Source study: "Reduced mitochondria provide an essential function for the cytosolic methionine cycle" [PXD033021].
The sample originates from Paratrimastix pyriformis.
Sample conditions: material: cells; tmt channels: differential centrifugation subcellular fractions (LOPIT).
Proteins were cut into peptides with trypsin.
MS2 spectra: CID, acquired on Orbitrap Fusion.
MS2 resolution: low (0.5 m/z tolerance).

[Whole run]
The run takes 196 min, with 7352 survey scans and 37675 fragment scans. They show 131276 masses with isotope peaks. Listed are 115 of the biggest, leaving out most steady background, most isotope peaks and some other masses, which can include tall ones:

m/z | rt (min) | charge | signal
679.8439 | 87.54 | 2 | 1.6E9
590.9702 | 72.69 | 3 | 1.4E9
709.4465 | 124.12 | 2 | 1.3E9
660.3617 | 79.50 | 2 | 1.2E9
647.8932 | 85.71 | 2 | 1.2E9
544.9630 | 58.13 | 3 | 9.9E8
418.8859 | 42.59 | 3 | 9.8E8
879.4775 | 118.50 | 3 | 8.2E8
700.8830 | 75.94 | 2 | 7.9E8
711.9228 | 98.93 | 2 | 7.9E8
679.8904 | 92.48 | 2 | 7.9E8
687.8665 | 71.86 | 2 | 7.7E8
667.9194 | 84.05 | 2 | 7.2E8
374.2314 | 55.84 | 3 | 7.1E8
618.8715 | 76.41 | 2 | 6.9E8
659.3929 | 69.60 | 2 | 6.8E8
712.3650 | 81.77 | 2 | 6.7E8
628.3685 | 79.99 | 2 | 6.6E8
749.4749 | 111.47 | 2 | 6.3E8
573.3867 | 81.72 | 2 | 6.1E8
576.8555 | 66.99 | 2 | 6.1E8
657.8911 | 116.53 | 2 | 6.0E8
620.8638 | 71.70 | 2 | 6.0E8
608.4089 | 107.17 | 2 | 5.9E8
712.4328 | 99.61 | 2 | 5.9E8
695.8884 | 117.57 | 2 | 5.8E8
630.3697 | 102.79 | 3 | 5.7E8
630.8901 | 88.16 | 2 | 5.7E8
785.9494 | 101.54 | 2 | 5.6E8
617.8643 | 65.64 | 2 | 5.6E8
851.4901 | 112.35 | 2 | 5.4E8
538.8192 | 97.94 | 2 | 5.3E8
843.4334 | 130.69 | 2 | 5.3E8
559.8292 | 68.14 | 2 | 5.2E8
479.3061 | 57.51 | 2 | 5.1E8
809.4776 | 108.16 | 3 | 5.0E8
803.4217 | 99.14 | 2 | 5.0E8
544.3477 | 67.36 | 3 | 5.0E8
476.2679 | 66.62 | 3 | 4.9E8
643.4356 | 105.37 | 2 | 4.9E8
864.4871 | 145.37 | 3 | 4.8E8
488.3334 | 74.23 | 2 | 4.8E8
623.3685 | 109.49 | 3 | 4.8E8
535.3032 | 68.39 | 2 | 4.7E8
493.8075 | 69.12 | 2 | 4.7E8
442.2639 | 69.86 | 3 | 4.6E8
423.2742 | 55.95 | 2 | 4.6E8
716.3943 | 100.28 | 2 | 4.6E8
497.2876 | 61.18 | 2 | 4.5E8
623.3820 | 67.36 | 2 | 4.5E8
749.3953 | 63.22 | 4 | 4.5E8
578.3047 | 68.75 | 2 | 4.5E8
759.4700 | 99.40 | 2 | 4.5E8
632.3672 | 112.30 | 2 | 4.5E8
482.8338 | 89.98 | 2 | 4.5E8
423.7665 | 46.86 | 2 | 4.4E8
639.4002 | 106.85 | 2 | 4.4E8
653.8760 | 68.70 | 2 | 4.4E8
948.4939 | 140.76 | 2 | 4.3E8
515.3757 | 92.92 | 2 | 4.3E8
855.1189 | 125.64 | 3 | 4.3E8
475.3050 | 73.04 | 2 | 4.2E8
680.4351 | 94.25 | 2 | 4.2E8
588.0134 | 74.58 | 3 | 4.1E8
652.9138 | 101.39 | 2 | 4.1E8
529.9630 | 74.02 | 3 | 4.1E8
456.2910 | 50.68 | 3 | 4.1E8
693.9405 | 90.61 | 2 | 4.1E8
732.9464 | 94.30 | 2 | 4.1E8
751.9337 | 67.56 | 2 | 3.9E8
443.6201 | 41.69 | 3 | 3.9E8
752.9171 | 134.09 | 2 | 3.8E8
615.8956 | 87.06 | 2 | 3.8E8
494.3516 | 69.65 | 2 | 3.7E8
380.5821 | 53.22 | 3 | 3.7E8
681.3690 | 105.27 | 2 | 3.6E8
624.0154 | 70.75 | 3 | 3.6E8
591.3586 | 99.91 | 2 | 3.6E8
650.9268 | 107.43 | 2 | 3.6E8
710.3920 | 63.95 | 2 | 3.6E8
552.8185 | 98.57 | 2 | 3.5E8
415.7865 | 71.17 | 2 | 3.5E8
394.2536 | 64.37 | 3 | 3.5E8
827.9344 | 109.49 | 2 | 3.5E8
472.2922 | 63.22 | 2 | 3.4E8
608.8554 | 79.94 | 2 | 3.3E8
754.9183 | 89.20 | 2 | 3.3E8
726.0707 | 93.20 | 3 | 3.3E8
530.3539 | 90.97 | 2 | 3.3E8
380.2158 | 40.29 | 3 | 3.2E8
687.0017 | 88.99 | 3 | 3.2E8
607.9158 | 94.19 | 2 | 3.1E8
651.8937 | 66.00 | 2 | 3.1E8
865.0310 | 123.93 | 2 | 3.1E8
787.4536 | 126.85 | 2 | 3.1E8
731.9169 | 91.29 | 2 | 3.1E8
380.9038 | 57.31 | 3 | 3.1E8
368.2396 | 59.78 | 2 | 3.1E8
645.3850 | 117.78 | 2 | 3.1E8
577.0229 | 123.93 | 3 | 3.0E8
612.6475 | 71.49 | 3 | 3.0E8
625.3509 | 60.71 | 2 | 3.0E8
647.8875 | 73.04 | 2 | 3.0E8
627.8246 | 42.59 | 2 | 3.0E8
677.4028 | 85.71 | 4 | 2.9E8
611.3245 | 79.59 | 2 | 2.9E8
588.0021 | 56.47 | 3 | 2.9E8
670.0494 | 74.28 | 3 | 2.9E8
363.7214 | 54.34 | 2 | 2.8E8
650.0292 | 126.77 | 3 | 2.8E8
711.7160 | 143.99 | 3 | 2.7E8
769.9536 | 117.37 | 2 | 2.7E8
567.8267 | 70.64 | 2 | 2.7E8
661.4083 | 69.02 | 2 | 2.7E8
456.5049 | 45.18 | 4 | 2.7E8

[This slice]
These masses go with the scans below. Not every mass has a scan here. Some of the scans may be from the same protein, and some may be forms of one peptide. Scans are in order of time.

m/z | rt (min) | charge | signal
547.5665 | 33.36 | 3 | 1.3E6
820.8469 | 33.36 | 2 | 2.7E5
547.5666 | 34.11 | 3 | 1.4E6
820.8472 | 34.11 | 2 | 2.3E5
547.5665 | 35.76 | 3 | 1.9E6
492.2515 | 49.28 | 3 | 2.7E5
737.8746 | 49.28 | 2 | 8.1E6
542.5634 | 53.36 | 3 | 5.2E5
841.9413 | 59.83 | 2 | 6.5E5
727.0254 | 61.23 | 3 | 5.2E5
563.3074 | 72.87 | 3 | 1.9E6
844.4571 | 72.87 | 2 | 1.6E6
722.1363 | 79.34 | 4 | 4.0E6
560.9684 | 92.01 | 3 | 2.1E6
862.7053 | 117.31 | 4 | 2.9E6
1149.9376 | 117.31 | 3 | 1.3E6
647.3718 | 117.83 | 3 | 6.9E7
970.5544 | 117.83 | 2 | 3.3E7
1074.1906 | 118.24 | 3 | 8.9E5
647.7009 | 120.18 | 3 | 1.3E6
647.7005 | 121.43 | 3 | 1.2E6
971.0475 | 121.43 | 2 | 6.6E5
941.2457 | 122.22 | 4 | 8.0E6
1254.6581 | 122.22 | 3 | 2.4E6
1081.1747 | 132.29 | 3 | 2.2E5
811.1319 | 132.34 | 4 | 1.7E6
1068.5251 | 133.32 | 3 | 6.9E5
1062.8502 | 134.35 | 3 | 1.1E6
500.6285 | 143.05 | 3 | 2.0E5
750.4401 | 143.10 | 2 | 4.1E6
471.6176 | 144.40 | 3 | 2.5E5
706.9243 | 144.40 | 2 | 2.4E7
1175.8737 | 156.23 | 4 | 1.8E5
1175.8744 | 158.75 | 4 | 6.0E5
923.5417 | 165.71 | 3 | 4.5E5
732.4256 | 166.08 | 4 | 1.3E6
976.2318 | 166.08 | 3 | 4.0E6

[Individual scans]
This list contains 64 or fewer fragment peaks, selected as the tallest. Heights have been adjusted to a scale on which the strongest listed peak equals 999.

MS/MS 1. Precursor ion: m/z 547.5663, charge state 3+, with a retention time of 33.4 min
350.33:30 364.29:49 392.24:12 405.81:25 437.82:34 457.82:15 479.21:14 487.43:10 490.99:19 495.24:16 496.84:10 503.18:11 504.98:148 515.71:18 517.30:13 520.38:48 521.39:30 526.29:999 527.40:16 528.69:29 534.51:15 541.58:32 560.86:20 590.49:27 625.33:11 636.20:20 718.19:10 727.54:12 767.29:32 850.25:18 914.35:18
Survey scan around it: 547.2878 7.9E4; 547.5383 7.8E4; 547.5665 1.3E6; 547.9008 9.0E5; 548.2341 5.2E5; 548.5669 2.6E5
Best candidate: (tmt)-NM(ox)VHM(ox)MDEC(cam)GR
Probability correct: 0.95
Protein: NAD(P) transhydrogenase, mitochondrial (PAPYR_8461, B0F474)
Fragment annotation: b4^2+ at 364.29, b5^2+ at 437.82, y8^2+ at 526.29, parent-H2O^3+ at 541.58, b3 at 590.49, y6 at 767.29

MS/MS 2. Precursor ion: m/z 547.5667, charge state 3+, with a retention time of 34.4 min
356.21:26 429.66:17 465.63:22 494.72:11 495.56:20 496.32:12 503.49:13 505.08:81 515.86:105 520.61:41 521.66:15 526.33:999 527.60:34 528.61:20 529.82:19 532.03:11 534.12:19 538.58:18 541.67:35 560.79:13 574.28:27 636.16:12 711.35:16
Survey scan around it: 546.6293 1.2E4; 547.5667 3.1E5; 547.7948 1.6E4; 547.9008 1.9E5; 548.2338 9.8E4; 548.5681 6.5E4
Best candidate: (tmt)-NMVHM(ox)M(ox)DEC(cam)GR
Probability correct: 0.90
Protein: NAD(P) transhydrogenase, mitochondrial (PAPYR_8461, B0F474)
Fragment annotation: b4^2+ at 356.21, y7^2+ at 465.63, parent-H2O^3+ at 541.67, b3 at 574.28

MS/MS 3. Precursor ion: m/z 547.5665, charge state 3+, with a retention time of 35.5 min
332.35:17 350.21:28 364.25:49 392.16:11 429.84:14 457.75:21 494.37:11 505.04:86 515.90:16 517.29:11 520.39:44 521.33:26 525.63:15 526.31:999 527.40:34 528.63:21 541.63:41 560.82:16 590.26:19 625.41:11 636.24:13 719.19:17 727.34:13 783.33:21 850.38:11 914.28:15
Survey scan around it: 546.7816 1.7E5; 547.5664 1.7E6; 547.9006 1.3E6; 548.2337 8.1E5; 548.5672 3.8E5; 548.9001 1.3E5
Best candidate: (tmt)-NM(ox)VHMM(ox)DEC(cam)GR
Probability correct: 0.95
Protein: NAD(P) transhydrogenase, mitochondrial (PAPYR_8461, B0F474)
Fragment annotation: b4^2+ at 364.25, y7^2+ at 457.75, y8^2+ at 526.31, parent-H2O^3+ at 541.63, y5 at 636.24, y6 at 783.33, y7 at 914.28

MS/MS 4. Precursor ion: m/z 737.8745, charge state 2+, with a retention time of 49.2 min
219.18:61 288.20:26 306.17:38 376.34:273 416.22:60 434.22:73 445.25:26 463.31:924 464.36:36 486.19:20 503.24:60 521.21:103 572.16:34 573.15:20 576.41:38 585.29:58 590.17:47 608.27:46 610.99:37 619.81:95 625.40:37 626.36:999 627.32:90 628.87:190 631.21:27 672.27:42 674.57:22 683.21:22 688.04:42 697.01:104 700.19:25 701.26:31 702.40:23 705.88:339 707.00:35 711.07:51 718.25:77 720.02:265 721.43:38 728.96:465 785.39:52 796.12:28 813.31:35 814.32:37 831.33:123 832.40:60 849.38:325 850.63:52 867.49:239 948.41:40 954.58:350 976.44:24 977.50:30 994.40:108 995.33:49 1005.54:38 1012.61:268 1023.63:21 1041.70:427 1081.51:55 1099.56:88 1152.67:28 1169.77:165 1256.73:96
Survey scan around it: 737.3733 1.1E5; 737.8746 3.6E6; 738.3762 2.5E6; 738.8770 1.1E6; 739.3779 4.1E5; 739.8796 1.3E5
Best candidate: M(ox)ASQSSQLYSK(tmt)
Probability correct: 0.99
Protein: NAD(P) transhydrogenase, mitochondrial (PAPYR_8461, B0F474)
Fragment annotation: b2 at 219.18, b3-H2O at 288.20, b3 at 306.17, y1 at 376.34, b4-H2O at 416.22, b4 at 434.22, y2 at 463.31, y2 isotope at 464.36, b5-H2O at 503.24, b5 at 521.21, b6 at 608.27, y9-H2O^2+ at 619.81, y3 at 626.36, y3 isotope at 627.32, y9^2+ at 628.87, b7-H2O at 718.25, y4-H2O at 721.43, parent-H2O^2+ at 728.96, b8-H2O at 831.33, b8 at 849.38, y5-NH3 at 850.63, y5 at 867.49, y6 at 954.58, b9-H2O at 994.40, b9-H2O isotope at 995.33, b9 at 1012.61, y7-H2O at 1023.63, y7 at 1041.70, b10-H2O at 1081.51, b10 at 1099.56, y8-NH3 at 1152.67, y8 at 1169.77, y9 at 1256.73

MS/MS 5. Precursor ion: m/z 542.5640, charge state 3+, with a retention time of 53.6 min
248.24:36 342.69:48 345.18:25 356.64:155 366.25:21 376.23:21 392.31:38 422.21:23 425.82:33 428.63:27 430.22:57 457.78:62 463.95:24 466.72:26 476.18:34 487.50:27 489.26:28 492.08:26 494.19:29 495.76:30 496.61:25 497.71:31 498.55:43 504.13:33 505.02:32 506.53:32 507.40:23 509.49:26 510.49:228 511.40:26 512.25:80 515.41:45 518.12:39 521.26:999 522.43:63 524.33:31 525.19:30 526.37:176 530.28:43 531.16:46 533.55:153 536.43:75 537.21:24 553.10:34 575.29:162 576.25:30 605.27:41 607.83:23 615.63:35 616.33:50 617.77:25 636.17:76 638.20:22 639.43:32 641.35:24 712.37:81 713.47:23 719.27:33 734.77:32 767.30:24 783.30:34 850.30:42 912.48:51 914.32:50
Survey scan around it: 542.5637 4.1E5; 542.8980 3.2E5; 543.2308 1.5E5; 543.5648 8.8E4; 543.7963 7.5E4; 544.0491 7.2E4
Relative to scan 1, the neutral mass is about 15.01 Da lighter. Recurring here: that scan's y6 and y8^2+. Moved by the same mass, divided by the ion's charge: scan 1's b3 to 575.29, b4^2+ to 356.64, b5^2+ to 430.22.
Best candidate: (tmt)-N(deam)MVHM(ox)MDEC(cam)GR
Probability correct: 0.70
Next best: (tmt)-N(deam)MVHMM(ox)DEC(cam)GR (confidence 0.30)
Protein: NAD(P) transhydrogenase, mitochondrial (PAPYR_8461, B0F474)
Fragment annotation for the leading candidate: b1 at 345.18, b4^2+ at 356.64, b5^2+ at 430.22, b2 at 476.18, b6^2+ at 495.76, y4 at 521.26, y4 isotope at 522.43, y8^2+ at 526.37, b3 at 575.29, b3 isotope at 576.25, b8^2+ at 617.77, y5 at 636.17, b4 at 712.37, b4 isotope at 713.47, y6 at 767.30, y7 at 914.32

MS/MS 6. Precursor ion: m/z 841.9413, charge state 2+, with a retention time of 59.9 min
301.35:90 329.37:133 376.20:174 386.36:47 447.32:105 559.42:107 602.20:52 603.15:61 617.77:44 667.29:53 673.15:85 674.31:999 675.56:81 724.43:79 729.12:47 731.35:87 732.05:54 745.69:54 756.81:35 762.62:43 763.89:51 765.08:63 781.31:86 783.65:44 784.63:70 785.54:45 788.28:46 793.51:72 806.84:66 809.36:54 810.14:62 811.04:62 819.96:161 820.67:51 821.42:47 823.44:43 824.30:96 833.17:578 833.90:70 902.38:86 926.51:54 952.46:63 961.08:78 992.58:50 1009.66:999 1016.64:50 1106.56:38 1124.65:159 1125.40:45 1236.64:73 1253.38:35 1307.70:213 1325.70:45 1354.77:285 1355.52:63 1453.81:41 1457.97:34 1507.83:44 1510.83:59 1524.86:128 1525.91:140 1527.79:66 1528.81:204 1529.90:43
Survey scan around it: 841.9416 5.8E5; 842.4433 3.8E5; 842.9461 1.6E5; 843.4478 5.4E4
Best candidate: (tmt)-VTEDGNGGGGYAK(tmt)
Probability correct: 0.99
Protein: NAD(P) transhydrogenase, mitochondrial (PAPYR_8461, B0F474)
Fragment annotation: a1 at 301.35, b1 at 329.37, y1 at 376.20, y2 at 447.32, b3 at 559.42, y4 at 667.29, b4 at 674.31, y5 at 724.43, b5 at 731.35, y6 at 781.31, parent-H2O^2+ at 833.17, b7 at 902.38, y8 at 952.46, y9-NH3 at 992.58, y9 at 1009.66, b9 at 1016.64, y10-H2O at 1106.56, y10 at 1124.65, b12 at 1307.70, y12 at 1354.77

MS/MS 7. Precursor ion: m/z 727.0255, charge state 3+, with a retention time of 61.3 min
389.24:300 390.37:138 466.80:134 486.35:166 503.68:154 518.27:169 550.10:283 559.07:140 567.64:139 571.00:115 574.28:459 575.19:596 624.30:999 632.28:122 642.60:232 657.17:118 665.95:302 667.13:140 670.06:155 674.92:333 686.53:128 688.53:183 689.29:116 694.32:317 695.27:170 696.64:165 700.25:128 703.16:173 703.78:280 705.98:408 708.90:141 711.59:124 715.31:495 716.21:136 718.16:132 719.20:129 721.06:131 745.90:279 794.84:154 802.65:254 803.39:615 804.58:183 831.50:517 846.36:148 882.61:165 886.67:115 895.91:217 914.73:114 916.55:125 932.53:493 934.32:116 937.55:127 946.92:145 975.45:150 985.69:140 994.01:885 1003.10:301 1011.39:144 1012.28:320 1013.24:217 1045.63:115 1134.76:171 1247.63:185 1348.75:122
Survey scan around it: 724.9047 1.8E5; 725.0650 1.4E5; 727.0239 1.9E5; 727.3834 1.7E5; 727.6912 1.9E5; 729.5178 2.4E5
Best candidate: (tmt)-ASETGGNC(cam)QLTQQGETIR
Probability correct: 0.99
Protein: NAD(P) transhydrogenase, mitochondrial (PAPYR_8461, B0F474)
Fragment annotation: y3 at 389.24, y8^2+ at 466.80, y4 at 518.27, y5 at 575.19, b10^2+ at 624.30, b11-H2O^2+ at 665.95, b11^2+ at 674.92, parent-H2O^3+ at 721.06, y7 at 831.50, b7 at 846.36, b15^2+ at 895.91, y8 at 932.53, b16-H2O^2+ at 937.55, b17-H2O^2+ at 994.01, b17^2+ at 1003.10, y9 at 1045.63, b10 at 1247.63, b11 at 1348.75

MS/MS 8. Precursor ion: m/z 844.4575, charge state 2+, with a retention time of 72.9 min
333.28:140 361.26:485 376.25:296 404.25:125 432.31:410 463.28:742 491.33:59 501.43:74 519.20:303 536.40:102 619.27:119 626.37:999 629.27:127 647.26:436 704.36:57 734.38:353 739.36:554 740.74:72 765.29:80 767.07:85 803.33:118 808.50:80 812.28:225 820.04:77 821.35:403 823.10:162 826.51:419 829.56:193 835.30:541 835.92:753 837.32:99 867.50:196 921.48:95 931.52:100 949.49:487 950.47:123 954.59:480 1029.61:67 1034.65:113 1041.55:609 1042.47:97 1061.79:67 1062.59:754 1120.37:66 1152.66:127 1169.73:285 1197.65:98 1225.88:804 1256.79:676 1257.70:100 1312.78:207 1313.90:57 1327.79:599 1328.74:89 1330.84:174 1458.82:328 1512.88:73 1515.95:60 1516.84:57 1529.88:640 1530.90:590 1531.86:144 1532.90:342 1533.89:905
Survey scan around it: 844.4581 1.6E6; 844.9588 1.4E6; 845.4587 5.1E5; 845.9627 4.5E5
Compared with scan 4, this peptide measures about 213.17 Da heavier. Shared peaks include that scan's y1, y2, y3, y5, y6, y7, y8 and y9. Moved by the same mass: scan 4's b2 to 432.31, b3 to 519.20, b4 to 647.26, b5 to 734.38, b6 to 821.35.
Best candidate: (tmt)-MASQSSQLYSK(tmt)
Probability correct: 0.99
Protein: NAD(P) transhydrogenase, mitochondrial (PAPYR_8461, B0F474)
Fragment annotation: a1 at 333.28, b1 at 361.26, y1 at 376.25, a2 at 404.25, b2 at 432.31, y2 at 463.28, a3 at 491.33, b3-H2O at 501.43, b3 at 519.20, a4 at 619.27, y3 at 626.37, b4-H2O at 629.27, b4 at 647.26, b5 at 734.38, y4 at 739.36, b6-H2O at 803.33, b6 at 821.35, parent-H2O^2+ at 835.92, y5 at 867.50, a7 at 921.48, b7-H2O at 931.52, b7 at 949.49, b7 isotope at 950.47, y6 at 954.59, y7 at 1041.55, y7 isotope at 1042.47, b8 at 1062.59, y8-NH3 at 1152.66, y8 at 1169.73, a9 at 1197.65, y9 at 1256.79, y9 isotope at 1257.70, b10 at 1312.78, b10 isotope at 1313.90, y10 at 1327.79, y10 isotope at 1328.74

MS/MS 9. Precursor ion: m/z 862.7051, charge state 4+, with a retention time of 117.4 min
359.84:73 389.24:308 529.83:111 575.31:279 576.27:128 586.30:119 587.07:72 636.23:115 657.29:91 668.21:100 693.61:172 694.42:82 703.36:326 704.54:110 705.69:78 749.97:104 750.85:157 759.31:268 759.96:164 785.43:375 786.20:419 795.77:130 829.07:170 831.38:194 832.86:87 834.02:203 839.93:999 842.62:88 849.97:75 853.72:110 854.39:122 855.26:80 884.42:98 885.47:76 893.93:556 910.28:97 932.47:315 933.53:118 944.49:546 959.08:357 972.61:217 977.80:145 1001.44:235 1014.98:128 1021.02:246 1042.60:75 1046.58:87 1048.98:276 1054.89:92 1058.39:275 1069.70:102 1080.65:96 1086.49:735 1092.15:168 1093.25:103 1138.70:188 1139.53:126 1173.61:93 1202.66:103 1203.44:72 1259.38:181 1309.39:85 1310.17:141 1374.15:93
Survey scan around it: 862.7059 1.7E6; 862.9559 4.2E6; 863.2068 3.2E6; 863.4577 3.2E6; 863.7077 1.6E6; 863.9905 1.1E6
Compared with scan 7, this peptide measures about 1268.74 Da heavier. Shared peaks include scan 7's y3, y5, y7 and y8. Moved by the same mass, divided by the ion's charge: that scan's b11^2+ to 1309.39 (b21^2+ here).
Best candidate: (tmt)-MK(tmt)PGSVIVDLASETGGNC(cam)QLTQQGETIR
Probability correct: 0.99
Protein: NAD(P) transhydrogenase, mitochondrial (PAPYR_8461, B0F474)
Fragment annotation: b2^2+ at 359.84, y3 at 389.24, b6^2+ at 529.83, y5 at 575.31, y5 isotope at 576.27, b7^2+ at 586.30, b9^2+ at 693.61, y6 at 703.36, y6 isotope at 704.54, b10^2+ at 749.97, b11^2+ at 785.43, b12^2+ at 829.07, y7 at 831.38, b13^2+ at 893.93, y8 at 932.47, y8 isotope at 933.53, b14^2+ at 944.49, b15^2+ at 972.61, b17^2+ at 1058.39, y20-H2O^2+ at 1080.65, y10 at 1173.61, b21^2+ at 1309.39

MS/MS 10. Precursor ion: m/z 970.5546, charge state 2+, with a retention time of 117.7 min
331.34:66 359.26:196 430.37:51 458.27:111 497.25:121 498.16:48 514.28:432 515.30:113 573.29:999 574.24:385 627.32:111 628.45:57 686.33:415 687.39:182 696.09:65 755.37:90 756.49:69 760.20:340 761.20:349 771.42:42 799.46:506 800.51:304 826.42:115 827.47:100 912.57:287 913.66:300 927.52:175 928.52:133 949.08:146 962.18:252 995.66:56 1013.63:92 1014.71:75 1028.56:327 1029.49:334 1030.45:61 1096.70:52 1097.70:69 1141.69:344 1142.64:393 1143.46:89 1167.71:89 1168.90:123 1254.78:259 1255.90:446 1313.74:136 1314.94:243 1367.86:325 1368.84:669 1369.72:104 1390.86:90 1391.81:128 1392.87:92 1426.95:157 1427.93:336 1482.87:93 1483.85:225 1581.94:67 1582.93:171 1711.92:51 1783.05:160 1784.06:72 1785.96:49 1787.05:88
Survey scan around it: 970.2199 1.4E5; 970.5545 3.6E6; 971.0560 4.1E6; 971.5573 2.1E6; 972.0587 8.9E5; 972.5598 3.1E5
Best candidate: (tmt)-EVDIIITTAQIPNQR
Probability correct: 0.99
Protein: NAD(P) transhydrogenase, mitochondrial (PAPYR_8461, B0F474)
Fragment annotation: a1 at 331.34, b1 at 359.26, a2 at 430.37, b2 at 458.27, y4-NH3 at 497.25, y4-NH3 isotope at 498.16, y4 at 514.28, y4 isotope at 515.30, b3 at 573.29, b3 isotope at 574.24, y5 at 627.32, y5 isotope at 628.45, b4 at 686.33, b4 isotope at 687.39, y6 at 755.37, a5 at 771.42, b5 at 799.46, b5 isotope at 800.51, y7 at 826.42, b6 at 912.57, y8 at 927.52, y8 isotope at 928.52, b7-H2O at 995.66, b7 at 1013.63, b7 isotope at 1014.71, y9 at 1028.56, b8-H2O at 1096.70, b8-NH3 at 1097.70, y10 at 1141.69, b9-H2O at 1167.71, y11 at 1254.78, b10 at 1313.74, y12 at 1367.86, b11 at 1426.95, y13 at 1482.87, y14 at 1581.94

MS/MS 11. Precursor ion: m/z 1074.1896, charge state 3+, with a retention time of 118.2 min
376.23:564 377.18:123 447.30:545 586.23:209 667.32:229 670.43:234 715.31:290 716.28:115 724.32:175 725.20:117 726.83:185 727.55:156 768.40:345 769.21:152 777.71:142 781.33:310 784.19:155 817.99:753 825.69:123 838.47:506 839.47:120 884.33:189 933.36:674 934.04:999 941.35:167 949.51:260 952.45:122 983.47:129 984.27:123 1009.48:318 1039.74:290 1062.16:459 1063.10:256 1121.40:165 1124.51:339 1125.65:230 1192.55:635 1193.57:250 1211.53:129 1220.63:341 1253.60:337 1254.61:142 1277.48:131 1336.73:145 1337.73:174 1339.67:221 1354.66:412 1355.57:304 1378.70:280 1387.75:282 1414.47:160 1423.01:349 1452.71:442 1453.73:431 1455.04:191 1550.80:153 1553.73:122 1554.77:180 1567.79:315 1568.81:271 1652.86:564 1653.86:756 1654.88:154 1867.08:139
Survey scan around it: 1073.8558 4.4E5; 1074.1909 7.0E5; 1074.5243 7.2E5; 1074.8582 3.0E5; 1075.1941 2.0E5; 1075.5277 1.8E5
Best candidate: (tmt)-DQIESM(ox)GGEFLTVN(deam)VTEDGNGGGGYAK(tmt)
Probability correct: 0.45
Next best: (tmt)-DQIESM(ox)GGEFLTVNVTEDGNGGGGYAK(tmt) with an M+1 precursor (confidence 0.45)
Protein: NAD(P) transhydrogenase, mitochondrial (PAPYR_8461, B0F474)
Fragment annotation for the leading candidate: y1 at 376.23, y1 isotope at 377.18, y2 at 447.30, b3 at 586.23, y4 at 667.32, b10^2+ at 670.43, b4 at 715.31, b4 isotope at 716.28, y5 at 724.32, y13^2+ at 727.55, y6 at 781.33, b13-H2O^2+ at 817.99, y7 at 838.47, y7 isotope at 839.47, b14^2+ at 884.33, b15^2+ at 934.04, y17^2+ at 941.35, b6 at 949.51, y8 at 952.45, y9 at 1009.48, y10 at 1124.51, y10 isotope at 1125.65, b9 at 1192.55, b9 isotope at 1193.57, b21-H2O^2+ at 1211.53, b21^2+ at 1220.63, y11 at 1253.60, y11 isotope at 1254.61, b23^2+ at 1277.48, y12-H2O at 1336.73, b10 at 1339.67, y12 at 1354.66, y12 isotope at 1355.57, b25-H2O^2+ at 1378.70, b25^2+ at 1387.75, b26^2+ at 1423.01, b11 at 1452.71, b12 at 1553.73, b13 at 1652.86

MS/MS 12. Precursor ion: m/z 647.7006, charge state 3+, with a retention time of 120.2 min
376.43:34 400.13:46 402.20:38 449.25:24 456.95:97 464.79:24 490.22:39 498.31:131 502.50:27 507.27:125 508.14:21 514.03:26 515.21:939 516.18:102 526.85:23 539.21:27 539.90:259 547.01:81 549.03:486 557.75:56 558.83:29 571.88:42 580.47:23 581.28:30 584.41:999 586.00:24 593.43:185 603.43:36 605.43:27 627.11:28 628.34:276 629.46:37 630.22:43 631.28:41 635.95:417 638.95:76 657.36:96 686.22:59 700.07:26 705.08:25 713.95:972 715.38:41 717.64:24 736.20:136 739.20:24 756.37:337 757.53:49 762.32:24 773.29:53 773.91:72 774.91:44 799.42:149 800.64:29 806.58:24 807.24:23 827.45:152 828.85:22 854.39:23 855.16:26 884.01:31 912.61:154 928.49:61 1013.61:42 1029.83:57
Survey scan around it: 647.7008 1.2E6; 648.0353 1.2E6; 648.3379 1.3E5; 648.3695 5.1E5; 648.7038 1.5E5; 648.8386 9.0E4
Compared with scan 10, this peptide measures about 0.99 Da heavier. The peaks in common include that scan's b5, b6 and b7.
Best candidate: (tmt)-EVDIIITTAQIPNQ(deam)R
Probability correct: 0.75
Next best: (tmt)-EVDIIITTAQIPN(deam)QR (confidence 0.20)
Protein: NAD(P) transhydrogenase, mitochondrial (PAPYR_8461, B0F474)
Fragment annotation for the leading candidate: b6^2+ at 456.95, y8^2+ at 464.79, b7-H2O^2+ or y4-NH3 at 498.31, b7^2+ at 507.27, y4 at 515.21, y4 isotope at 516.18, b8-H2O^2+ at 549.03, y10^2+ at 571.88, b9-H2O^2+ at 584.41, b9^2+ at 593.43, y5 at 628.34, y5 isotope at 629.46, b10^2+ at 657.36, b11^2+ at 713.95, y6 at 756.37, y6 isotope at 757.53, b5 at 799.42, y7 at 827.45, b14^2+ at 884.01, b6 at 912.61, y8 at 928.49, b7 at 1013.61

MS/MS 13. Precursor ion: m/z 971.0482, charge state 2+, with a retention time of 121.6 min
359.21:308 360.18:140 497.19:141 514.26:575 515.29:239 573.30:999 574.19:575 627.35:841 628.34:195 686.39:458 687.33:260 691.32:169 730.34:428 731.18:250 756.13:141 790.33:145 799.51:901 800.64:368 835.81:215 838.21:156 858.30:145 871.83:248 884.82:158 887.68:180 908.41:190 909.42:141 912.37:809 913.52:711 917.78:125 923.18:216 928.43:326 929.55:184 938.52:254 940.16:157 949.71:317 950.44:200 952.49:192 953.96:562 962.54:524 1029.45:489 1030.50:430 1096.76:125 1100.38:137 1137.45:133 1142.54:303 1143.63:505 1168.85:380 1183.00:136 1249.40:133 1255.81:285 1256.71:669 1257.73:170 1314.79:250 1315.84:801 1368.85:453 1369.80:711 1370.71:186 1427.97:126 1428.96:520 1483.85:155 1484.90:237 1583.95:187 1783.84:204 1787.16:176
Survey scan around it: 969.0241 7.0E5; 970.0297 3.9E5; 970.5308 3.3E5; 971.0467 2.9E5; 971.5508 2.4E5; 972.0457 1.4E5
Against scan 10, the neutral mass is about 0.99 Da heavier. The peaks in common include that scan's b1, b3, b4, b5, y4 and y5.
Best candidate: (tmt)-EVDIIITTAQ(deam)IPNQR
Probability correct: 0.98
Protein: NAD(P) transhydrogenase, mitochondrial (PAPYR_8461, B0F474)
Fragment annotation: b1 at 359.21, y4-NH3 at 497.19, y4 at 514.26, b3 at 573.30, y5 at 627.35, y5 isotope at 628.34, b4 at 686.39, b4 isotope at 687.33, b5 at 799.51, b5 isotope at 800.64, y8 at 928.43, y8 isotope at 929.55, y9 at 1029.45, y10 at 1142.54, y11 at 1255.81, b10 at 1314.79, y12 at 1368.85, y13 at 1483.85

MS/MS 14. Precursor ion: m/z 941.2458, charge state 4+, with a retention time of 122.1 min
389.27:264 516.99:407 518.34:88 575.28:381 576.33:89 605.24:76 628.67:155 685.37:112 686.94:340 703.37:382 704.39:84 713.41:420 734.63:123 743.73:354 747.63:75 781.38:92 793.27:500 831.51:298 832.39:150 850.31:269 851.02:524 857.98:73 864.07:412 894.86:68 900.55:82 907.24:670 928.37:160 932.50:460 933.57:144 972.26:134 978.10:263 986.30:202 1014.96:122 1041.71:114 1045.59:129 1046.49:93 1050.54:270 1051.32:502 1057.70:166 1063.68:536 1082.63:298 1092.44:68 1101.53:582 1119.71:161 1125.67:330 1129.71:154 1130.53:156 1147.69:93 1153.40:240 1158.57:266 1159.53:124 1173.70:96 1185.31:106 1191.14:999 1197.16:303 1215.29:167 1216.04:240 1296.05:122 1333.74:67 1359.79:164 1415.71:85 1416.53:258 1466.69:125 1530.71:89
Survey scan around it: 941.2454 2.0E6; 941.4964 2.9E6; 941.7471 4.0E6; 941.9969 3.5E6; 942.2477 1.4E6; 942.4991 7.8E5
Relative to scan 9, the neutral mass is about 314.16 Da heavier. Recurring here: scan 9's y3, y5, y6, y7, y8 and y10. Moved by the same mass, divided by the ion's charge: scan 9's b2^2+ to 516.99 (b5^2+ here), b6^2+ to 686.94 (b9^2+ here), b7^2+ to 743.73 (b10^2+ here), b10^2+ to 907.24 (b13^2+ here), b12^2+ to 986.30 (b15^2+ here).
Best candidate: (tmt)-VQSMK(tmt)PGSVIVDLASETGGNC(cam)QLTQQGETIR
Probability correct: 0.99
Protein: NAD(P) transhydrogenase, mitochondrial (PAPYR_8461, B0F474)
Fragment annotation: y3 at 389.27, b5^2+ at 516.99, y4 at 518.34, y5 at 575.28, y5 isotope at 576.33, y6-H2O at 685.37, b9^2+ at 686.94, y6 at 703.37, y6 isotope at 704.39, b10^2+ at 743.73, y14^2+ at 781.38, b11^2+ at 793.27, y7 at 831.51, y7 isotope at 832.39, b13^2+ at 907.24, y8 at 932.50, y8 isotope at 933.57, b15^2+ at 986.30, b16-H2O^2+ at 1041.71, y9 at 1045.59, y9 isotope at 1046.49, b16^2+ at 1050.54, b17^2+ at 1101.53, b6 at 1129.71, y10 at 1173.70, b20^2+ at 1215.29, y11 at 1333.74, b23^2+ at 1415.71, b24^2+ at 1466.69, b25^2+ at 1530.71

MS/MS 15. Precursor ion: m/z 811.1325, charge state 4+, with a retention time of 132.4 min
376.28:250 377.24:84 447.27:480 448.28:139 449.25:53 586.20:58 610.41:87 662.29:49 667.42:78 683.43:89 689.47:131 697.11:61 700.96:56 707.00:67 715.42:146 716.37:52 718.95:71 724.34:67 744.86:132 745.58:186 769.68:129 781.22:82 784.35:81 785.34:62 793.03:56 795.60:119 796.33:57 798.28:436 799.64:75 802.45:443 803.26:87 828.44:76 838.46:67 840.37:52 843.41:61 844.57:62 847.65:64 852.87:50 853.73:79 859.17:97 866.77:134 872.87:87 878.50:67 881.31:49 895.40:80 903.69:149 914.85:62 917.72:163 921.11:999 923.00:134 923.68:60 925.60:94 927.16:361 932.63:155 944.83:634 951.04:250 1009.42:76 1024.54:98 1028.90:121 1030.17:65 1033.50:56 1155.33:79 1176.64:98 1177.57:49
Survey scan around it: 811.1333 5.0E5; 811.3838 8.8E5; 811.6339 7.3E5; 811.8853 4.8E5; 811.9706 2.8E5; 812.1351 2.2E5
Relative to scan 6, this peptide measures about 1558.63 Da heavier. The peaks in common include scan 6's y1, y2, y4, y5 and y9.
Best candidate: (tmt)-DQIESMGGEFLTVNVTEDGNGGGGYAK(tmt) + a calcium ion in place of two protons (+37.947 Da) (site open)
Probability correct: 0.90
Protein: NAD(P) transhydrogenase, mitochondrial (PAPYR_8461, B0F474)
Fragment annotation: y1 at 376.28, y1 isotope at 377.24, y2 at 447.27, y2 isotope at 448.28, y3 at 610.41, y4 at 667.42, b4 at 715.42, b4 isotope at 716.37, y5 at 724.34, b5-H2O at 784.35, b5 at 802.45, b5 isotope at 803.26, y7 at 838.46, y15^2+ at 852.87, y16^2+ at 903.69, b15^2+ at 925.60, y17-H2O^2+ at 951.04, y9 at 1009.42, y18-H2O^2+ at 1024.54, y18^2+ at 1033.50, b9 at 1176.64, b9 isotope at 1177.57

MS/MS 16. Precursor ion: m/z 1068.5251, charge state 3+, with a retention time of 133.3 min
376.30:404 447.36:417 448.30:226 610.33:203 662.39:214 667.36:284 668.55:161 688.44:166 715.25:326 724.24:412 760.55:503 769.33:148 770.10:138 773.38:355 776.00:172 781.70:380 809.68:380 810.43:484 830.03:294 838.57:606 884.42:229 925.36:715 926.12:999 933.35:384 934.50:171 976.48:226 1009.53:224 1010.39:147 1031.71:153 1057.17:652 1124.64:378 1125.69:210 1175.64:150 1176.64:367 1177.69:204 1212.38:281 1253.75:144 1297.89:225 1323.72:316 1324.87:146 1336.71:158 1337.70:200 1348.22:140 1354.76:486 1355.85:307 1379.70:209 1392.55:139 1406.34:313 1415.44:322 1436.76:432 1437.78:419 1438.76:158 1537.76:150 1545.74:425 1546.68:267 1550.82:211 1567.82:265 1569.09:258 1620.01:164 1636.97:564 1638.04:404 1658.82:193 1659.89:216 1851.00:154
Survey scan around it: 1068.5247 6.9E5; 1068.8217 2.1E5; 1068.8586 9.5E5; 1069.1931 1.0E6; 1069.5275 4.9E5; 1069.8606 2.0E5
Relative to scan 15, the neutral mass is about 37.95 Da lighter. Shared peaks include that scan's b9, b15^2+, y1, y2, y3, y4, y7 and y9. Moved by the same mass, divided by the ion's charge: that scan's y16^2+ to 884.42.
Best candidate: (tmt)-DQIESMGGEFLTVNVTEDGNGGGGYAK(tmt)
Probability correct: 0.99
Protein: NAD(P) transhydrogenase, mitochondrial (PAPYR_8461, B0F474)
Fragment annotation: y1 at 376.30, y2 at 447.36, y3 at 610.33, b10^2+ at 662.39, y4 at 667.36, y4 isotope at 668.55, y6 at 781.70, y7 at 838.57, y16^2+ at 884.42, b15^2+ at 925.36, b16^2+ at 976.48, y9 at 1009.53, y9 isotope at 1010.39, b17-H2O^2+ at 1031.71, y10 at 1124.64, y10 isotope at 1125.69, b9 at 1176.64, b9 isotope at 1177.69, b21^2+ at 1212.38, y11 at 1253.75, b24^2+ at 1297.89, b10 at 1323.72, b10 isotope at 1324.87, y12-H2O at 1336.71, y12-NH3 at 1337.70, y12 at 1354.76, y12 isotope at 1355.85, b11 at 1436.76, b11 isotope at 1437.78, b12 at 1537.76, y14-NH3 at 1550.82, y14 at 1567.82, b13 at 1636.97, b13 isotope at 1638.04

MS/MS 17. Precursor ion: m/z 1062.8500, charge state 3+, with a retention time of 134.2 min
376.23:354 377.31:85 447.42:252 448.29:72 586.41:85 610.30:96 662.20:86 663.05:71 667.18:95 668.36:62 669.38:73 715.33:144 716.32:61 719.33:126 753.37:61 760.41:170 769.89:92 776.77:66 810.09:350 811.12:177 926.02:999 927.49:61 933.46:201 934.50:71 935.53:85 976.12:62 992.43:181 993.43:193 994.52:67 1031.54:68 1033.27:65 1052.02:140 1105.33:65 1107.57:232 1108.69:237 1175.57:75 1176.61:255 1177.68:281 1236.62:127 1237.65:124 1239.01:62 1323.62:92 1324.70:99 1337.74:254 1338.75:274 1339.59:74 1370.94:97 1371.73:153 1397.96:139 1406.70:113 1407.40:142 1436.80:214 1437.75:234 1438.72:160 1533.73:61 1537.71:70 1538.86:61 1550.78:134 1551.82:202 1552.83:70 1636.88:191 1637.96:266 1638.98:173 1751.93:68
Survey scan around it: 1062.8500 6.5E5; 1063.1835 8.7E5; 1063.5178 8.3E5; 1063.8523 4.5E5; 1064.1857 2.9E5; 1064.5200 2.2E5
Relative to scan 16, this peptide measures about 17.03 Da lighter. Recurring here: scan 16's b9, b10, b12, b13, b16^2+, y1, y2 and y3. Shifted by that mass: scan 16's y9 to 992.43, y10 to 1107.57, y11 to 1236.62, y12 to 1337.74, y14 to 1550.78.
Best candidate: (tmt)-DQIESMGGEFLTVNVTEDGN(-nh3)GGGGYAK(tmt)
Probability correct: 0.70
Protein: NAD(P) transhydrogenase, mitochondrial (PAPYR_8461, B0F474), if the peptide is right
Fragment annotation: y1 at 376.23, y1 isotope at 377.31, y2 at 447.42, y2 isotope at 448.29, b3 at 586.41, y3 at 610.30, y12^2+ at 669.38, b4 at 715.33, b4 isotope at 716.32, b13-H2O^2+ at 810.09, b6 at 933.46, b6 isotope at 934.50, y8 at 935.53, b16^2+ at 976.12, y9 at 992.43, b17-H2O^2+ at 1031.54, y10 at 1107.57, b9 at 1176.61, y11 at 1236.62, y11 isotope at 1237.65, b10 at 1323.62, y12 at 1337.74, b25^2+ at 1370.94, y13 or b11 at 1436.80, y14-NH3 at 1533.73, b12 at 1537.71, b12 isotope at 1538.86, y14 at 1550.78, b13 at 1636.88

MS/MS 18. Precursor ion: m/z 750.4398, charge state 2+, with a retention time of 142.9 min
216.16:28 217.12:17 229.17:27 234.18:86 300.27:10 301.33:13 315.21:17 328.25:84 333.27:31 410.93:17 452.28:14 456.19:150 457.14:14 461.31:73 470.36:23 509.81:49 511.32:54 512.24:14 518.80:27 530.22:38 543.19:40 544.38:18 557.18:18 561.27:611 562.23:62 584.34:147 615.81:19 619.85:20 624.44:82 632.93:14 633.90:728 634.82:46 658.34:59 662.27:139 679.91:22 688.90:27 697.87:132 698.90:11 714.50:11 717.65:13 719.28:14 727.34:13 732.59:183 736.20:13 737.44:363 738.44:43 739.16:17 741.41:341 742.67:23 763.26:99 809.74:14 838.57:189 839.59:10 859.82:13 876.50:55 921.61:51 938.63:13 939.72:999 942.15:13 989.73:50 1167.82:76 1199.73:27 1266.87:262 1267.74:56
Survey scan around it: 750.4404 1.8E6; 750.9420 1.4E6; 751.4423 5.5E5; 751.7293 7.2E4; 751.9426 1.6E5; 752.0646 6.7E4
Best candidate: (tmt)-APILITTPMVQS
Probability correct: 0.99
Protein: NAD(P) transhydrogenase, mitochondrial (PAPYR_8461, B0F474)
Fragment annotation: y2-H2O at 216.16, y2 at 234.18, y3 at 333.27, b3 at 511.32, b3 isotope at 512.24, y5-H2O at 543.19, y5-H2O isotope at 544.38, y5 at 561.27, y5 isotope at 562.23, b4 at 624.44, y6 at 662.27, b5 at 737.44, b5 isotope at 738.44, parent-H2O^2+ at 741.41, y7 at 763.26, b6 at 838.57, b6 isotope at 839.59, y8 at 876.50, b7-H2O at 921.61, b7 at 939.72, y9 at 989.73, b9 at 1167.82, y11 at 1199.73, b10 at 1266.87, b10 isotope at 1267.74

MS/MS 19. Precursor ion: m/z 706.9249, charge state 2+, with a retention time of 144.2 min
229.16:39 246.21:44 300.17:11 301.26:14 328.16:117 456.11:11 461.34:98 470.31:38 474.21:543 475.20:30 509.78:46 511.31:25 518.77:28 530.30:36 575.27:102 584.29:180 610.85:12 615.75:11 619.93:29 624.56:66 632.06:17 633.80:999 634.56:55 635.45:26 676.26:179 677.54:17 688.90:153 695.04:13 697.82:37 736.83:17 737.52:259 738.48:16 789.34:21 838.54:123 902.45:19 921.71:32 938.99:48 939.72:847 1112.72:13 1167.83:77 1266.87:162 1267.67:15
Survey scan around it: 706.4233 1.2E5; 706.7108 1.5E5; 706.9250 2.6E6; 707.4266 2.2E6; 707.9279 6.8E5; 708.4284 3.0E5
Relative to scan 18, the neutral mass is about 87.03 Da lighter. Recurring here: that scan's b3, b4, b5, b6, b7, b9 and b10. Shifted by that mass: that scan's y3 to 246.21 (y2 here), y5 to 474.21 (y4 here), y6 to 575.27 (y5 here), y7 to 676.26 (y6 here), y8 to 789.34 (y7 here).
Best candidate: (tmt)-APILITTPMVQ
Probability correct: 0.99
Protein: NAD(P) transhydrogenase, mitochondrial (PAPYR_8461, B0F474)
Fragment annotation: y2-NH3 at 229.16, y2 at 246.21, b1 at 301.26, y4 at 474.21, y4 isotope at 475.20, b3 at 511.31, y5 at 575.27, b4 at 624.56, y6 at 676.26, parent-H2O^2+ at 697.82, b5 at 737.52, b5 isotope at 738.48, y7 at 789.34, b6 at 838.54, b7-H2O at 921.71, b7 at 939.72, b9 at 1167.83, b10 at 1266.87

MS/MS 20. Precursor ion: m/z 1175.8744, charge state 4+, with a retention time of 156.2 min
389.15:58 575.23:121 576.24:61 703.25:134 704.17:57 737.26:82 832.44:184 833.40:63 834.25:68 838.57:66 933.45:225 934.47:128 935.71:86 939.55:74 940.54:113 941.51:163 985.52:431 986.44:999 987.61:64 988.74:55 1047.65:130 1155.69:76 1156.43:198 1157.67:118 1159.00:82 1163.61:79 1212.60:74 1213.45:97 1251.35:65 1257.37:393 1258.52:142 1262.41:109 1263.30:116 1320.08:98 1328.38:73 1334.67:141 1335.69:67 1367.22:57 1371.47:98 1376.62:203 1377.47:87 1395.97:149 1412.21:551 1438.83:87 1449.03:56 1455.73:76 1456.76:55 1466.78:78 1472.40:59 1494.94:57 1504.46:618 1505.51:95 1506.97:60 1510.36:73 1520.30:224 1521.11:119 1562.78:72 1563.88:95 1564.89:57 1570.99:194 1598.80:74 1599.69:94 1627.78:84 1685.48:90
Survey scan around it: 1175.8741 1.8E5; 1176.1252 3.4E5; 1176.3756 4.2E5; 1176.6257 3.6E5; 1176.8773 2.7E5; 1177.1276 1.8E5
Against scan 14, the neutral mass is about 938.51 Da heavier. Shared peaks include that scan's y3, y5 and y6.
Best candidate: (tmt)-APILITTPMVQSMK(tmt)PGSVIVDLASETGGNC(cam)QLTQ(deam)QGETIR
Probability correct: 0.60
Next best: (tmt)-APILITTPMVQSMK(tmt)PGSVIVDLASETGGNC(cam)QLTQQ(deam)GETIR (confidence 0.25)
Protein: NAD(P) transhydrogenase, mitochondrial (PAPYR_8461, B0F474)
Fragment annotation for the leading candidate: y3 at 389.15, y5 at 575.23, y5 isotope at 576.24, y6 at 703.25, y6 isotope at 704.17, y7 at 832.44, y7 isotope at 833.40, b6 at 838.57, y8 at 933.45, y8 isotope at 934.47, b7 at 939.55, y17^2+ at 940.54, b14^2+ at 985.52, b18^2+ at 1155.69, y11 at 1334.67, y11 isotope at 1335.69, b25-H2O^2+ at 1510.36, y14 at 1562.78

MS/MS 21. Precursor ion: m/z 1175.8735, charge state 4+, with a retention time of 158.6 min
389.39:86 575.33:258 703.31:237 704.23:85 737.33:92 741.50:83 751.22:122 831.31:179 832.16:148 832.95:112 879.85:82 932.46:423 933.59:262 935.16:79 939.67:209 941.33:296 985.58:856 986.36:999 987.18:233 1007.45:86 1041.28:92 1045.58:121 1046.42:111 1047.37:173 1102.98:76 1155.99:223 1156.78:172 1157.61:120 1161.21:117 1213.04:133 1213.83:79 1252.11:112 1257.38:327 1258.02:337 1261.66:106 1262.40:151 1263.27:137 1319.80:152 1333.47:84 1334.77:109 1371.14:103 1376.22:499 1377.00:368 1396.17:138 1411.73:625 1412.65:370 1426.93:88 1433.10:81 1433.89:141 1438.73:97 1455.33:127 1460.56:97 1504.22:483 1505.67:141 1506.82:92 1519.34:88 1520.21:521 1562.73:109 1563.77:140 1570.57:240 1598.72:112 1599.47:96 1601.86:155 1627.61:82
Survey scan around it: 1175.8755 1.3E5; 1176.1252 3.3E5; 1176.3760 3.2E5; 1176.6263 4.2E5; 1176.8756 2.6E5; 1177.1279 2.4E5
Best candidate: (tmt)-APILITTPMVQ(deam)SMK(tmt)PGSVIVDLASETGGNC(cam)QLTQQGETIR
Probability correct: 0.50
Next best: (tmt)-APILITTPMVQSMK(tmt)PGSVIVDLASETGGNC(cam)Q(deam)LTQQGETIR (confidence 0.15); (tmt)-APILITTPMVQSMK(tmt)PGSVIVDLASETGGN(deam)C(cam)QLTQQGETIR (confidence 0.10)
Protein: NAD(P) transhydrogenase, mitochondrial (PAPYR_8461, B0F474), if the peptide is right
Fragment annotation for the leading candidate: y3 at 389.39, y5 at 575.33, y6 at 703.31, y6 isotope at 704.23, b5 at 737.33, y7 at 831.31, y8 at 932.46, y8 isotope at 933.59, b7 at 939.67, b14^2+ at 986.36, y9 at 1045.58, y29^3+ at 1102.98, b20^2+ at 1262.40, b21^2+ at 1319.80, y11 at 1333.47, b22^2+ at 1376.22, b23^2+ at 1411.73, b24^2+ at 1455.33, b25^2+ at 1520.21, b26^2+ at 1570.57, b27^2+ at 1598.72, b28^2+ at 1627.61

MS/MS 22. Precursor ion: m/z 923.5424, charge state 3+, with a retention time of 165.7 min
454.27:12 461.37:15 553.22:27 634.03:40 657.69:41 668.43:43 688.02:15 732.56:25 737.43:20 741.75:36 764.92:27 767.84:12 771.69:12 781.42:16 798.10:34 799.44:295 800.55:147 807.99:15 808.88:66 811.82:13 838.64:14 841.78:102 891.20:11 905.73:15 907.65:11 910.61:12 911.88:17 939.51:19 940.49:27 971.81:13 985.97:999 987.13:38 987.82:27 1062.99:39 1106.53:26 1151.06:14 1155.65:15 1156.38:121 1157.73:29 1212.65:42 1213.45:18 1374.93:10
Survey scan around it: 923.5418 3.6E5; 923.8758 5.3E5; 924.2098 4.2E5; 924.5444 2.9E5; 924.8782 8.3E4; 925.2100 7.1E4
Best candidate: (tmt)-APILITTPMVQSMK(tmt)PGSVIVDL
Probability correct: 0.90
Protein: NAD(P) transhydrogenase, mitochondrial (PAPYR_8461, B0F474)
Fragment annotation: b12-H2O^2+ at 732.56, b5 at 737.43, b12^2+ at 741.75, b13-H2O^2+ at 798.10, y8 at 799.44, y8 isotope at 800.55, b14^2+ at 985.97, b17^2+ at 1106.53, b19^2+ at 1212.65

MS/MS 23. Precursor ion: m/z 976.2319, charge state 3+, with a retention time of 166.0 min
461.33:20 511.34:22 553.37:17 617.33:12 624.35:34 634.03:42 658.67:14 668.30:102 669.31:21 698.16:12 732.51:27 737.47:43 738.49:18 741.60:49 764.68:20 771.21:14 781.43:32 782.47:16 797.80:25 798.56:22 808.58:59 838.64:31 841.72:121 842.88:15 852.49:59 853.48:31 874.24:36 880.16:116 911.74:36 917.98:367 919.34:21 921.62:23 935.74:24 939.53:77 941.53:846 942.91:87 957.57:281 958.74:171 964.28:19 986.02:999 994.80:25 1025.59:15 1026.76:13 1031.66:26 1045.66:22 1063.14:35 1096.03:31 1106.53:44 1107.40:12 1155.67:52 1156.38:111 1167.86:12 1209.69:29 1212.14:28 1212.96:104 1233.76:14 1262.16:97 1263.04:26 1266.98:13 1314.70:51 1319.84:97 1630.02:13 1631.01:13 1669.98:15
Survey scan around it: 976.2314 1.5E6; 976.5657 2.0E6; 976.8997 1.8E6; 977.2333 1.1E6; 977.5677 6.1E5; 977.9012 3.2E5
Relative to scan 22, this peptide measures about 158.07 Da heavier. The peaks in common include scan 22's b5, b12^2+ and b14^2+. Shifted by that mass: that scan's y8 to 957.57 (y10 here).
Best candidate: (tmt)-APILITTPMVQSMK(tmt)PGSVIVDLAS
Probability correct: 0.99
Protein: NAD(P) transhydrogenase, mitochondrial (PAPYR_8461, B0F474)
Fragment annotation: b3 at 511.34, b4 at 624.35, b12-H2O^2+ at 732.51, b5 at 737.47, b5 isotope at 738.49, b12^2+ at 741.60, b6 at 838.64, b7-H2O at 921.62, y10 at 957.57, y10 isotope at 958.74, b14^2+ at 986.02, y17^2+ at 994.80, b18^2+ at 1155.67, b19^2+ at 1212.14, b20^2+ at 1262.16, y11 at 1314.70

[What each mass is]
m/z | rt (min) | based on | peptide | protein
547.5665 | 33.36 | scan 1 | (tmt)-NM(ox)VHM(ox)MDEC(cam)GR | NAD(P) transhydrogenase, mitochondrial (B0F474)
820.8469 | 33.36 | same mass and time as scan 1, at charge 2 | (tmt)-NM(ox)VHM(ox)MDEC(cam)GR | NAD(P) transhydrogenase, mitochondrial (B0F474)
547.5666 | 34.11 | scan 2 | (tmt)-NMVHM(ox)M(ox)DEC(cam)GR | NAD(P) transhydrogenase, mitochondrial (B0F474)
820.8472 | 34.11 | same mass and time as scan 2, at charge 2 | (tmt)-NMVHM(ox)M(ox)DEC(cam)GR | NAD(P) transhydrogenase, mitochondrial (B0F474)
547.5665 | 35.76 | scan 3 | (tmt)-NM(ox)VHMM(ox)DEC(cam)GR | NAD(P) transhydrogenase, mitochondrial (B0F474)
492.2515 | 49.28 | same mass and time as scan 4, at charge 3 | M(ox)ASQSSQLYSK(tmt) | NAD(P) transhydrogenase, mitochondrial (B0F474)
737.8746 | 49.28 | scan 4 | M(ox)ASQSSQLYSK(tmt) | NAD(P) transhydrogenase, mitochondrial (B0F474)
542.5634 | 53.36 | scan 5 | (tmt)-N(deam)MVHM(ox)MDEC(cam)GR (site uncertain) | NAD(P) transhydrogenase, mitochondrial (B0F474)
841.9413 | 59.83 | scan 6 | (tmt)-VTEDGNGGGGYAK(tmt) | NAD(P) transhydrogenase, mitochondrial (B0F474)
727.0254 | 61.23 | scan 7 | (tmt)-ASETGGNC(cam)QLTQQGETIR | NAD(P) transhydrogenase, mitochondrial (B0F474)
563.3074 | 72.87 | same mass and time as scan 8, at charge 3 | (tmt)-MASQSSQLYSK(tmt) | NAD(P) transhydrogenase, mitochondrial (B0F474)
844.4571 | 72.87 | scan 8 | (tmt)-MASQSSQLYSK(tmt) | NAD(P) transhydrogenase, mitochondrial (B0F474)
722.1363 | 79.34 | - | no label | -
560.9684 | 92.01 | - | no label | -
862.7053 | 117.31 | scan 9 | (tmt)-MK(tmt)PGSVIVDLASETGGNC(cam)QLTQQGETIR | NAD(P) transhydrogenase, mitochondrial (B0F474)
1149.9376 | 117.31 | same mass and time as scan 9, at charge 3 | (tmt)-MK(tmt)PGSVIVDLASETGGNC(cam)QLTQQGETIR | NAD(P) transhydrogenase, mitochondrial (B0F474)
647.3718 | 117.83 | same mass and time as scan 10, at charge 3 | (tmt)-EVDIIITTAQIPNQR | NAD(P) transhydrogenase, mitochondrial (B0F474)
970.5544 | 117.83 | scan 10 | (tmt)-EVDIIITTAQIPNQR | NAD(P) transhydrogenase, mitochondrial (B0F474)
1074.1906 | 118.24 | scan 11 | (tmt)-DQIESM(ox)GGEFLTVN(deam)VTEDGNGGGGYAK(tmt) (uncertain) | NAD(P) transhydrogenase, mitochondrial (B0F474)
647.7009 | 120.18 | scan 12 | (tmt)-EVDIIITTAQIPNQ(deam)R (site uncertain) | NAD(P) transhydrogenase, mitochondrial (B0F474)
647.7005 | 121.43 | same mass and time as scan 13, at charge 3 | (tmt)-EVDIIITTAQ(deam)IPNQR | NAD(P) transhydrogenase, mitochondrial (B0F474)
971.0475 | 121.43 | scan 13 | (tmt)-EVDIIITTAQ(deam)IPNQR | NAD(P) transhydrogenase, mitochondrial (B0F474)
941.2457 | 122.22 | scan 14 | (tmt)-VQSMK(tmt)PGSVIVDLASETGGNC(cam)QLTQQGETIR | NAD(P) transhydrogenase, mitochondrial (B0F474)
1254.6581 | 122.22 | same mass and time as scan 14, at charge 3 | (tmt)-VQSMK(tmt)PGSVIVDLASETGGNC(cam)QLTQQGETIR | NAD(P) transhydrogenase, mitochondrial (B0F474)
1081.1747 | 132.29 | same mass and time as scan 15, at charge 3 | (tmt)-DQIESMGGEFLTVNVTEDGNGGGGYAK(tmt), carrying a calcium ion in place of two protons (+37.947 Da) at an undetermined site | NAD(P) transhydrogenase, mitochondrial (B0F474)
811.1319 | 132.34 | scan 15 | (tmt)-DQIESMGGEFLTVNVTEDGNGGGGYAK(tmt) and a calcium ion in place of two protons (+37.947 Da), position not fixed by the fragments | NAD(P) transhydrogenase, mitochondrial (B0F474)
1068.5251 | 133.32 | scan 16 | (tmt)-DQIESMGGEFLTVNVTEDGNGGGGYAK(tmt) | NAD(P) transhydrogenase, mitochondrial (B0F474)
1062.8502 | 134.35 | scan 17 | (tmt)-DQIESMGGEFLTVNVTEDGN(-nh3)GGGGYAK(tmt) (uncertain) | NAD(P) transhydrogenase, mitochondrial (B0F474), if the peptide is right
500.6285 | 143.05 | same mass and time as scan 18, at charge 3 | (tmt)-APILITTPMVQS | NAD(P) transhydrogenase, mitochondrial (B0F474)
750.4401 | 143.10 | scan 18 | (tmt)-APILITTPMVQS | NAD(P) transhydrogenase, mitochondrial (B0F474)
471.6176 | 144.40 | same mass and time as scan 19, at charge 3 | (tmt)-APILITTPMVQ | NAD(P) transhydrogenase, mitochondrial (B0F474)
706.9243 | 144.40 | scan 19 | (tmt)-APILITTPMVQ | NAD(P) transhydrogenase, mitochondrial (B0F474)
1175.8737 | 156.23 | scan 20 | (tmt)-APILITTPMVQSMK(tmt)PGSVIVDLASETGGNC(cam)QLTQ(deam)QGETIR (site uncertain) | NAD(P) transhydrogenase, mitochondrial (B0F474)
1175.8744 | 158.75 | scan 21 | (tmt)-APILITTPMVQ(deam)SMK(tmt)PGSVIVDLASETGGNC(cam)QLTQQGETIR (only a guess) | NAD(P) transhydrogenase, mitochondrial (B0F474), if the peptide is right
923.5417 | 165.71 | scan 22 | (tmt)-APILITTPMVQSMK(tmt)PGSVIVDL | NAD(P) transhydrogenase, mitochondrial (B0F474)
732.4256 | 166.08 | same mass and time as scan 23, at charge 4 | (tmt)-APILITTPMVQSMK(tmt)PGSVIVDLAS | NAD(P) transhydrogenase, mitochondrial (B0F474)
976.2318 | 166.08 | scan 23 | (tmt)-APILITTPMVQSMK(tmt)PGSVIVDLAS | NAD(P) transhydrogenase, mitochondrial (B0F474)

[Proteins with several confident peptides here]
- Scans 1, 2, 3, 4, 5, 6, 7, 8, 9, 10, 11, 12, 13, 14, 15, 16, 18, 19, 20, 22 and 23: 13 peptides of NAD(P) transhydrogenase, mitochondrial (PAPYR_8461, B0F474). These scans cover residues 743-769, 789-843 and 860-881 of its 1151 residues. Scans 17 and 21 may belong here too.